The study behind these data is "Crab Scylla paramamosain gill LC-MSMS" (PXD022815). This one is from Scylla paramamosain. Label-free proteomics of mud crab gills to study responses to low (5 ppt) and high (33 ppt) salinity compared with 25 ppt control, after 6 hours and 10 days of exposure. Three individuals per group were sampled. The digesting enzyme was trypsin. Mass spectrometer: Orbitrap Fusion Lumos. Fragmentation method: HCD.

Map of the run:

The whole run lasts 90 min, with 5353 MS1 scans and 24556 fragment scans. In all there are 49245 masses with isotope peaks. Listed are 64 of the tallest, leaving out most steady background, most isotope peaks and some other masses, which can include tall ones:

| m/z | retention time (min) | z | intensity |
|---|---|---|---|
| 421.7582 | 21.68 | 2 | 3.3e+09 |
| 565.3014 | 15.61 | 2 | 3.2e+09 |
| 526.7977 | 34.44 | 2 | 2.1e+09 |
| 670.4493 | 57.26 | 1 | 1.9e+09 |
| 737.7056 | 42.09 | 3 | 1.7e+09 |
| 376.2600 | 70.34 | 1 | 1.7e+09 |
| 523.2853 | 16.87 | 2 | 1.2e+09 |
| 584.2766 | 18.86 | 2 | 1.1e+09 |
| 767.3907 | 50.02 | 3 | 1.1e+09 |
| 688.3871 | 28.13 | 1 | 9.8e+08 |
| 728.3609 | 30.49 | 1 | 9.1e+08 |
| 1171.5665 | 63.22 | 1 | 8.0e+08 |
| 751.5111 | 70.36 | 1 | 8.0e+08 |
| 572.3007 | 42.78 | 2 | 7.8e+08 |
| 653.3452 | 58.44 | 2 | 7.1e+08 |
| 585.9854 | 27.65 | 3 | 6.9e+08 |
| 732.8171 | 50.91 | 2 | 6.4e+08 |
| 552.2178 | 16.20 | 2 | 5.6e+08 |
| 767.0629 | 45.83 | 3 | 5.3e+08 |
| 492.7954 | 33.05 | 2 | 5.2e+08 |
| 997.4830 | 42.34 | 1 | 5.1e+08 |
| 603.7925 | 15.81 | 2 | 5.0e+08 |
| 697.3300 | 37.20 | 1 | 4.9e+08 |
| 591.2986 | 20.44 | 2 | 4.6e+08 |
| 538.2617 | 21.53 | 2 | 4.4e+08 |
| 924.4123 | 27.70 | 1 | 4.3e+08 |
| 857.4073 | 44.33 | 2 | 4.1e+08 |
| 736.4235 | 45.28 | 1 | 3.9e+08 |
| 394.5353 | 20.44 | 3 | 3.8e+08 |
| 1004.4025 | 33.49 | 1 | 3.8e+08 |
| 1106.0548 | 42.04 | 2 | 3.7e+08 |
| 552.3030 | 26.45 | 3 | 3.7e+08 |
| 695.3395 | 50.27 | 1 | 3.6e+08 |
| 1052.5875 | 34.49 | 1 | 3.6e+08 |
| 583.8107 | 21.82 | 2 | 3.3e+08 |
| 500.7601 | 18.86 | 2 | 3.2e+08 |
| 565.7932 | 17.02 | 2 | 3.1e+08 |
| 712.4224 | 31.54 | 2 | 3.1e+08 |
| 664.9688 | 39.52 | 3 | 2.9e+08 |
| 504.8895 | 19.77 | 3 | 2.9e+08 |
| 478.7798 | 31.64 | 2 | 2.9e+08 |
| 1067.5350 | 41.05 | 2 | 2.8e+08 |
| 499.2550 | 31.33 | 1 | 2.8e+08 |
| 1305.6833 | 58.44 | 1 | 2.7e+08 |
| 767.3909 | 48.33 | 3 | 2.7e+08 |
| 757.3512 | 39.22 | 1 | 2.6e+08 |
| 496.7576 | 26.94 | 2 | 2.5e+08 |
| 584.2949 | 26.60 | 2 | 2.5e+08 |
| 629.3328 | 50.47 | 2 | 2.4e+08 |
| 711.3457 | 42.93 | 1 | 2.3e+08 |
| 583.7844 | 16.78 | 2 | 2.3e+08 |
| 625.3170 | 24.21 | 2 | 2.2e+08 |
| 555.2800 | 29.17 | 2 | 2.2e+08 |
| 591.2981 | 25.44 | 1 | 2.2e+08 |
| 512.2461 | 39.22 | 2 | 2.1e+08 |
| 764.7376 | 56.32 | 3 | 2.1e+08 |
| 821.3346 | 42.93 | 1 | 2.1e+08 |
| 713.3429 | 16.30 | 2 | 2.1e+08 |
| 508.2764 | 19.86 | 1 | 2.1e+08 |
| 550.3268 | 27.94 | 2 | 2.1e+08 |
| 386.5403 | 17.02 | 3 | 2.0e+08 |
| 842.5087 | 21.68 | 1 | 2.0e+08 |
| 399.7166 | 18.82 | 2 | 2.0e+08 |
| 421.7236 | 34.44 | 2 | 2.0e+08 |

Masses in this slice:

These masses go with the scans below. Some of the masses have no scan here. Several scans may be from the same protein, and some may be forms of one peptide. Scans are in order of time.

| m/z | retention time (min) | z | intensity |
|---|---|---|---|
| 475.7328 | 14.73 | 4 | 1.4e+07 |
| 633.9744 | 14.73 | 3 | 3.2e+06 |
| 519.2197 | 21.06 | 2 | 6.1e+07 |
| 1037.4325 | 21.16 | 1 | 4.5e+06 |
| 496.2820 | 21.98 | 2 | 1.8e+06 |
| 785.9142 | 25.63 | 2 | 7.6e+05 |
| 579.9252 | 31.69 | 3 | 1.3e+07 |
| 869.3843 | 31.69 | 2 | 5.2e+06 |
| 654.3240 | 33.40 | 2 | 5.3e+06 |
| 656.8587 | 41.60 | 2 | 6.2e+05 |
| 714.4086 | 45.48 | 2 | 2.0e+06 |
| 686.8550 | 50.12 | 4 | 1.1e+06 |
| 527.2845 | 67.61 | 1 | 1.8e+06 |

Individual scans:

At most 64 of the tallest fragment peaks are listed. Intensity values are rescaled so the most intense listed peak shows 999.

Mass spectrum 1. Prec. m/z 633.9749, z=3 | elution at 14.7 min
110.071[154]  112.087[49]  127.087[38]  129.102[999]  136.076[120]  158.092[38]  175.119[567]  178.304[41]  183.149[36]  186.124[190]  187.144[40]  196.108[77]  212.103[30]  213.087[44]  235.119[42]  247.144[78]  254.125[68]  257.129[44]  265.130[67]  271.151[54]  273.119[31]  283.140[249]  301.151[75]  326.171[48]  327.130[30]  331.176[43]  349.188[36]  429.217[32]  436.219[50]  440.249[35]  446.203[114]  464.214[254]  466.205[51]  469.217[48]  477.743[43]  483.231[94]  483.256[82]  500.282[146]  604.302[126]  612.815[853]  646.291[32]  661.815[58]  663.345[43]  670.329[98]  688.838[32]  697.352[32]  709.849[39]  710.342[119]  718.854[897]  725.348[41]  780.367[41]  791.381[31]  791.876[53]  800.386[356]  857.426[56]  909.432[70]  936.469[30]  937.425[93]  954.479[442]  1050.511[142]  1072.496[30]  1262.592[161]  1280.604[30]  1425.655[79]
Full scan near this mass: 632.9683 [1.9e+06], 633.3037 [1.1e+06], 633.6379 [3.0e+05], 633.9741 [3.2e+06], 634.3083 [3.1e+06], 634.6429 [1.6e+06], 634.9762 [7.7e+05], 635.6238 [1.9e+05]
Fragment matches:
- y1 +R, 175.119
- y4 +PLD, 500.282
- y5 +Y, 663.345
- y7 +HG, 857.426
- y7^2, 429.217
- y8 +P, 954.479
- y8^2, 477.743
- y10^2 +NR, 612.815
- y11^2 +D, 670.329
- y12^2 +P, 718.854
- y13^2 +Y, 800.386
- b3 +DGK, 301.151
- b4 +Y, 464.214
- y1-NH3, 158.092
- y2-NH3, 273.119
- y4-NH3, 483.256
- y8-H2O, 936.469
- y10-NH3^2, 604.302
- y11-NH3^2, 661.815
- y12-H2O^2, 709.849
- y12-NH3^2, 710.342
- y13-H2O^2, 791.381
- y13-NH3^2, 791.876
- b3-H2O, 283.140
- b4-H2O, 446.203
- a4, 436.219
- internal GK, 186.124
- internal PD, 213.087
- internal PH, 235.119
- internal NR, 271.151
- internal PLD, 326.171
- internal PDN, 327.130
- internal GKY, 349.188
- internal PDNR, 483.231
- Imm-H, 110.071
- Imm-R-NH3, 112.087
- Imm-Y, 136.076
Ranking:
1. DGKYPDNRPHGYPLDR | very strong, 99%
From: Tyrosinase copper-binding domain-containing protein (O3P69_015363, A0AAW0T582)

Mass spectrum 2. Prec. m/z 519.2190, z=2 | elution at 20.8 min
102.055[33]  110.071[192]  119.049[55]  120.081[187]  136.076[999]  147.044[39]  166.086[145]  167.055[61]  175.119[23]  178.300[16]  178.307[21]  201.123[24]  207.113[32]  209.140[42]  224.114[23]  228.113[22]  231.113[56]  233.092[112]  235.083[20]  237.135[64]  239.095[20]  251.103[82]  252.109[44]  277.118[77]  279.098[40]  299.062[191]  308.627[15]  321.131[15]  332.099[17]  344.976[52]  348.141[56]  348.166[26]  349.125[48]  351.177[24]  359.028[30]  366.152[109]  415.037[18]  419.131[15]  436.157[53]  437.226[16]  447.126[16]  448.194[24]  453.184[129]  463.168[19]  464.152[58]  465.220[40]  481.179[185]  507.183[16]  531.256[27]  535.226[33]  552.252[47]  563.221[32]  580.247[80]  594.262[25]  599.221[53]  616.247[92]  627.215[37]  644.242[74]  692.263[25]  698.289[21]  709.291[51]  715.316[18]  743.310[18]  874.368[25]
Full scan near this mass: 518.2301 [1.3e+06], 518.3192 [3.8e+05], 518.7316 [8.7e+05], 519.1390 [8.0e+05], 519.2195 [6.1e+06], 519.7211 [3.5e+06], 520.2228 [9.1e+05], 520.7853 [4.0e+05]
Fragment matches:
- y1 +F, 166.086
- y4 +HVE, 531.256
- y7 +DNN, 874.368
- b2 +YD, 279.098
- b4 +NN, 507.183
- b5 +H, 644.242
- b6 +V, 743.310
- y2-H2O, 277.118
- b5-NH3, 627.215
- a2, 251.103
- a5, 616.247
- a6, 715.316
- internal HV-CO, 209.140
- internal NH-CO, 224.114
- internal HV, 237.135
- internal NH, 252.109
- internal NHV, 351.177
- internal NNH, 366.152
- internal NNHV, 465.220
- internal DNNH, 481.179
- Imm-E, 102.055
- Imm-H, 110.071
- Imm-F, 120.081
- Imm-Y, 136.076
Ranking:
1. YDNNHVEF | strong, 85%
From: Tyrosinase copper-binding domain-containing protein (O3P69_015363, A0AAW0T582)

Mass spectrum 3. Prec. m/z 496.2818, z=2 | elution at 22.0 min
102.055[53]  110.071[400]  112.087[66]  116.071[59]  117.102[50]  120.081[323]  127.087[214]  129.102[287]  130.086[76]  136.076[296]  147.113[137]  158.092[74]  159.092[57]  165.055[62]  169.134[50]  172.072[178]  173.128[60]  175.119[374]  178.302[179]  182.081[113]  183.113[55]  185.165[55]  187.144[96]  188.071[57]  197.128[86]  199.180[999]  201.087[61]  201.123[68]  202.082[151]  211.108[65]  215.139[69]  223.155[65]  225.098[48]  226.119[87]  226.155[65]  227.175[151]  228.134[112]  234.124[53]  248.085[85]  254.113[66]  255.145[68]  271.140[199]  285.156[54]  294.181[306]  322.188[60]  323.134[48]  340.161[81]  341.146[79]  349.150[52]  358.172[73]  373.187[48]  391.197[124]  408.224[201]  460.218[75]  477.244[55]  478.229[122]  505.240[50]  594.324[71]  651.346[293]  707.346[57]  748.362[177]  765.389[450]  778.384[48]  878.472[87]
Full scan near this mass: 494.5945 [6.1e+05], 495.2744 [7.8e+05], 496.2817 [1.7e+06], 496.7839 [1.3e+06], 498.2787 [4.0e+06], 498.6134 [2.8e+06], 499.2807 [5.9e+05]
Fragment matches:
- y1 +K, 147.113
- y2 +F, 294.181
- y3 +N, 408.224
- y5 +VS, 594.324
- y6 +G, 651.346
- y7 +N, 765.389
- y8 +I, 878.472
- b2 +II, 227.175
- y1-H2O, 129.102
- y1-NH3, 130.086
- y3-NH3, 391.197
- y4-H2O, 477.244
- y4-NH3, 478.229
- y7-NH3, 748.362
- a2, 199.180
- internal NG, 172.072
- internal SN, 202.082
- internal IN, 228.134
- internal NGV, 271.140
- internal ING, 285.156
- internal SNF, 349.150
- internal NGVS, 358.172
- Imm-F, 120.081
Ranking:
1. IINGVSNFK | very strong, 99%
From: Tyrosinase copper-binding domain-containing protein (O3P69_015363, A0AAW0T582)

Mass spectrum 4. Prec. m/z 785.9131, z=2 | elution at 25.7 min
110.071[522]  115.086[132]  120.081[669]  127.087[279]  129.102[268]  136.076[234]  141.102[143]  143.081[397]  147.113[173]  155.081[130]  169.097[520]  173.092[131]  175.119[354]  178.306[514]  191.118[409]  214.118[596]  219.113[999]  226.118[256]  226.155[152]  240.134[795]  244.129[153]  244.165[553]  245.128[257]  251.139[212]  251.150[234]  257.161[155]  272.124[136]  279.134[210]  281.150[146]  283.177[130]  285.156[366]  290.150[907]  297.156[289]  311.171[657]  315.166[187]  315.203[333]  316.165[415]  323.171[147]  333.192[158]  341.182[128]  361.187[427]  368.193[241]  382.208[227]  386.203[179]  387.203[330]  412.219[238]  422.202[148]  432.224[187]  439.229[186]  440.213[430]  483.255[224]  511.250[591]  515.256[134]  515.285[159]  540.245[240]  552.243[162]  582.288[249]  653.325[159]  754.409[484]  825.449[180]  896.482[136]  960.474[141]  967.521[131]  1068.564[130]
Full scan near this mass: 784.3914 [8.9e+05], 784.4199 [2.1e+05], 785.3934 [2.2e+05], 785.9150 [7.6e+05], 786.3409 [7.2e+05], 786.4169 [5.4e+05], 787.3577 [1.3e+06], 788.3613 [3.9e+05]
Fragment matches:
- y1 +K, 147.113
- y2 +P, 244.165
- y3 +A, 315.203
- y5 +AE, 515.285
- y8 +PAA, 754.409
- y9 +A, 825.449
- y10 +A, 896.482
- y11 +A, 967.521
- y12 +T, 1068.564
- b2 +FA, 219.113
- b3 +A, 290.150
- b4 +A, 361.187
- b5 +A, 432.224
- y1-H2O, 129.102
- y2-H2O, 226.155
- a2, 191.118
- a4, 333.192
- internal AAA, 214.118
- internal AAT-H2O, 226.118
- internal AAP, 240.134
- internal AAT, 244.129
- internal AAE, 272.124
- internal AAAA, 285.156
- internal AAAP, 311.171
- internal AAAT, 315.166
- internal PAAAE, 440.213
- internal PAAAEA, 511.250
- Imm-F, 120.081
Ranking:
1. FAAAAATAAAPAAAEAPK | very strong, 99%
From: 60S acidic ribosomal protein P0 (O3P69_020150, A0AAW0TK62)

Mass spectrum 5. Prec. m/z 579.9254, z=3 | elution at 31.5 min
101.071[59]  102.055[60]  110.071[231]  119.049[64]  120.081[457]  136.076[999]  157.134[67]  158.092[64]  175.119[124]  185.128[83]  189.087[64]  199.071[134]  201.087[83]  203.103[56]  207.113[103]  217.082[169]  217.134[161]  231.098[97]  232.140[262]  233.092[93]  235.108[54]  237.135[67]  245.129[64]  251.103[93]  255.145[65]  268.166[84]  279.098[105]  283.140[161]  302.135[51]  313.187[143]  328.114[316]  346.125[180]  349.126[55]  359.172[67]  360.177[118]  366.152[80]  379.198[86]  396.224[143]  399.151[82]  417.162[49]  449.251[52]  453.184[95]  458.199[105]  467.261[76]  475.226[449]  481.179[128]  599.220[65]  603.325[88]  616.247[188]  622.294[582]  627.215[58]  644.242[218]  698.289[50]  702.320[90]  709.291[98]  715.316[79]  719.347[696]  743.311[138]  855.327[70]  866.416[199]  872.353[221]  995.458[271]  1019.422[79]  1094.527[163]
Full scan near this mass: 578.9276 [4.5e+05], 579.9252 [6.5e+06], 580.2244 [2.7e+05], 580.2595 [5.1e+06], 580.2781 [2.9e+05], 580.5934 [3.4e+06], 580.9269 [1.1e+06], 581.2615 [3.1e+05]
Against scan 2, the neutral mass is about 700.33 Da heavier. Recurring here: that scan's b2, b5 and b6. Moved by the same mass: that scan's y1 to 866.416 (y7 here).
Fragment matches:
- y1 +R, 175.119
- y2 +G, 232.140
- y4 +NE, 475.226
- y5 +F, 622.294
- y6 +P, 719.347
- y6^2, 360.177
- y7 +F, 866.416
- y8 +E, 995.458
- y9 +V, 1094.527
- b2 +YD, 279.098
- b5 +NNH, 644.242
- b6 +V, 743.311
- b7 +E, 872.353
- b8 +F, 1019.422
- y1-NH3, 158.092
- y4-NH3, 458.199
- y6-NH3, 702.320
- b5-NH3, 627.215
- b7-NH3, 855.327
- a2, 251.103
- a5, 616.247
- a6, 715.316
- internal FP-CO, 217.134
- internal HV, 237.135
- internal FP, 245.129
- internal PFN, 359.172
- internal NNH, 366.152
- internal DNNH, 481.179
- Imm-E, 102.055
- Imm-H, 110.071
- Imm-F, 120.081
- Imm-Y, 136.076
Ranking:
1. YDNNHVEFPFNEGR | very strong, 99%
From: Tyrosinase copper-binding domain-containing protein (O3P69_015363, A0AAW0T582)

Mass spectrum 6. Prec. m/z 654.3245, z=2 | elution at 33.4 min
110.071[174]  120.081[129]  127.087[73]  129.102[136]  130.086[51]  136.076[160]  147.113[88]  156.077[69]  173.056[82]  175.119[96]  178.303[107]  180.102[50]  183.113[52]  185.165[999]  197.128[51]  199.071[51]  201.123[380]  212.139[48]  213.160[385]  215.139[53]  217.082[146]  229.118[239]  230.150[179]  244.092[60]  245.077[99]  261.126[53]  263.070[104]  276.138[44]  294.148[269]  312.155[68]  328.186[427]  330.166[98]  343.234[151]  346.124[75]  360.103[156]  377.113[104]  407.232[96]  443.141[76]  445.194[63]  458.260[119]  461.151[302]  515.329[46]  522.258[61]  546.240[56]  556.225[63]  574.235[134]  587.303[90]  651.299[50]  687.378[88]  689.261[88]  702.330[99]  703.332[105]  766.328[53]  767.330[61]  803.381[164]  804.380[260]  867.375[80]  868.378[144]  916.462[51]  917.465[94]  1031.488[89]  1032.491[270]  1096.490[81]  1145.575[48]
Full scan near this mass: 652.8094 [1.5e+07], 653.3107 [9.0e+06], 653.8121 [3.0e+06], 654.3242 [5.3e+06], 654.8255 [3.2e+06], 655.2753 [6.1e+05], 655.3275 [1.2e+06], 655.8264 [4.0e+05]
Fragment matches:
- y1 +K, 147.113
- y2 +M(+15.99), 294.148
- y3 +L, 407.232
- y4 +D, 522.258
- y5 +E, 651.299
- y6 +D, 766.328
- y7 +T, 867.375
- b2 +VL, 213.160
- b3 +D, 328.186
- y1-H2O, 129.102
- y1-NH3, 130.086
- y2-CH4SO, 230.150
- y2-H2O, 276.138
- y3-CH4SO, 343.234
- y4-CH4SO, 458.260
- y5-CH4SO, 587.303
- y6-CH4SO, 702.330
- y7-CH4SO, 803.381
- y8-CH4SO, 916.462
- y9-CH4SO, 1031.488
- a2, 185.165
- internal DIT-H2O, 312.155
- internal DIT, 330.166
- internal TDE, 346.124
- internal DED, 360.103
- internal DITD, 445.194
- internal TDED, 461.151
Ranking:
1. VLDITDEDLM(+15.99)K | very strong, 99%
From: 60S acidic ribosomal protein P0 (O3P69_020150, A0AAW0TK62)

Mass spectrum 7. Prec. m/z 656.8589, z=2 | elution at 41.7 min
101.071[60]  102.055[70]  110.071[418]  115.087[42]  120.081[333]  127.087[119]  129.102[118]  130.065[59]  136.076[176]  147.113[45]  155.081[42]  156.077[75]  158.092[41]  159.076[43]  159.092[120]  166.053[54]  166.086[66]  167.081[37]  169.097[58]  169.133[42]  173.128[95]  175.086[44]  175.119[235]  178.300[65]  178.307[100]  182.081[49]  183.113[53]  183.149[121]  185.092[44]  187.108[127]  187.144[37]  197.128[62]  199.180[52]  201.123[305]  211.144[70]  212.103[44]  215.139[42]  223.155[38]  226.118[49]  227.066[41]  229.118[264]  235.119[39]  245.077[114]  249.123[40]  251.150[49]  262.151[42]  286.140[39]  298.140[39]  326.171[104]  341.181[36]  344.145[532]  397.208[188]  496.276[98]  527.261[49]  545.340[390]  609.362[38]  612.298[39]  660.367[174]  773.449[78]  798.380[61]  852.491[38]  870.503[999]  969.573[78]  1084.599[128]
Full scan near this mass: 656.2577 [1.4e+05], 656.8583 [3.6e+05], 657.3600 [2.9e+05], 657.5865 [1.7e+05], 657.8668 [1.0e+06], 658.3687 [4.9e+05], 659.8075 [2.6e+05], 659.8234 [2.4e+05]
Fragment matches:
- y1 +R, 175.119
- y2 +S, 262.151
- y5 +AVI, 545.340
- y6 +D, 660.367
- y7 +I, 773.449
- y8 +P, 870.503
- y9 +V, 969.573
- y10 +D, 1084.599
- b2 +VE, 229.118
- b3 +D, 344.145
- y1-NH3, 158.092
- y8-H2O, 852.491
- a2, 201.123
- internal VP-CO, 169.133
- internal PI-CO, 183.149
- internal VP, 197.128
- internal PI, 211.144
- internal ED-H2O, 227.066
- internal ED, 245.077
- internal DAV, 286.140
- internal PID, 326.171
- internal PIDA, 397.208
- internal PIDAV, 496.276
- internal PIDAVI, 609.362
- Imm-E, 102.055
Ranking:
1. VEDVPIDAVISR | very strong, 99%
From: Tyrosinase copper-binding domain-containing protein (O3P69_015363, A0AAW0T582)

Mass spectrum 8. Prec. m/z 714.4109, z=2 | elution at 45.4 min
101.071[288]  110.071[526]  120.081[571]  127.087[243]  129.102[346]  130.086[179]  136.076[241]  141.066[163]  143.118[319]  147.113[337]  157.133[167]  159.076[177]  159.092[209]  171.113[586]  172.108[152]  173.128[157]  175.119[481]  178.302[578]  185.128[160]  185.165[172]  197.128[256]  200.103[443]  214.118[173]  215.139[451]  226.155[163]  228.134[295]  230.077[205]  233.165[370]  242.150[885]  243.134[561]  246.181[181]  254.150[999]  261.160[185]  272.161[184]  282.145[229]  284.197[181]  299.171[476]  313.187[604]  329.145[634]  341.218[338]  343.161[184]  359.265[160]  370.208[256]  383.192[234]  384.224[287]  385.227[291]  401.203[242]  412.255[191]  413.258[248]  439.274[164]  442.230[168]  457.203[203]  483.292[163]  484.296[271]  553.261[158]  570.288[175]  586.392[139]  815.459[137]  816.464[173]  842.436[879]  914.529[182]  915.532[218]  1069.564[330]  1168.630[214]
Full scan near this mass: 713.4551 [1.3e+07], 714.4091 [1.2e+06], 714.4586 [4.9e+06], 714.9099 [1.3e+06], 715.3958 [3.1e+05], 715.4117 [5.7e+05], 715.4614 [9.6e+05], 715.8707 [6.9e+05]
Fragment matches:
- y1 +K, 147.113
- y2 +V, 246.181
- y3 +L, 359.265
- y5 +VQ, 586.392
- y7 +ND, 815.459
- y8 +V, 914.529
- b2 +GT, 159.076
- b3 +I, 272.161
- b4 +E, 401.203
- y1-H2O, 129.102
- y1-NH3, 130.086
- b2-H2O, 141.066
- b3-H2O, 254.150
- b4-H2O, 383.192
- internal VND, 329.145
- internal VQL, 341.218
- internal DVQ, 343.161
- internal IVND, 442.230
- internal NDVQ, 457.203
- Imm-Q, 101.071
Ranking:
1. GTIEIVNDVQLVK | very strong, 99%
From: 60S acidic ribosomal protein P0 (O3P69_020150, A0AAW0TK62)

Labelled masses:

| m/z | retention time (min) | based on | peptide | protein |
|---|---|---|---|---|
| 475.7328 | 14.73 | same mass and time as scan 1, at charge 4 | DGKYPDNRPHGYPLDR | Tyrosinase copper-binding domain-containing protein (A0AAW0T582) |
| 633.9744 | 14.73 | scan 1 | DGKYPDNRPHGYPLDR | Tyrosinase copper-binding domain-containing protein (A0AAW0T582) |
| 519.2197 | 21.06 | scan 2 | YDNNHVEF | Tyrosinase copper-binding domain-containing protein (A0AAW0T582) |
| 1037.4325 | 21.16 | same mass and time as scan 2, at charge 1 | YDNNHVEF | Tyrosinase copper-binding domain-containing protein (A0AAW0T582) |
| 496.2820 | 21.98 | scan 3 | IINGVSNFK | Tyrosinase copper-binding domain-containing protein (A0AAW0T582) |
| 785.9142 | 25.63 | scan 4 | FAAAAATAAAPAAAEAPK | 60S acidic ribosomal protein P0 (A0AAW0TK62) |
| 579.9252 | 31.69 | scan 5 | YDNNHVEFPFNEGR | Tyrosinase copper-binding domain-containing protein (A0AAW0T582) |
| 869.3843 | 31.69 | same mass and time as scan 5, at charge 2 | YDNNHVEFPFNEGR | Tyrosinase copper-binding domain-containing protein (A0AAW0T582) |
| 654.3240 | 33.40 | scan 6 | VLDITDEDLM(+15.99)K | 60S acidic ribosomal protein P0 (A0AAW0TK62) |
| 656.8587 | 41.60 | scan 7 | VEDVPIDAVISR | Tyrosinase copper-binding domain-containing protein (A0AAW0T582) |
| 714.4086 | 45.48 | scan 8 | GTIEIVNDVQLVK | 60S acidic ribosomal protein P0 (A0AAW0TK62) |
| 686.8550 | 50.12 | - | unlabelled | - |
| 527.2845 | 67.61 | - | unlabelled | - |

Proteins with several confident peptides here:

- Scans 1, 2, 3, 5 and 7: 5 peptides of Tyrosinase copper-binding domain-containing protein (O3P69_015363, A0AAW0T582). These scans cover residues 466-477, 509-522, 634-649 and 656-664 of its 676 residues.
- Scans 4, 6 and 8: 3 peptides of 60S acidic ribosomal protein P0 (O3P69_020150, A0AAW0TK62). These scans cover residues 150-162, 203-213 and 275-292 of its 314 residues.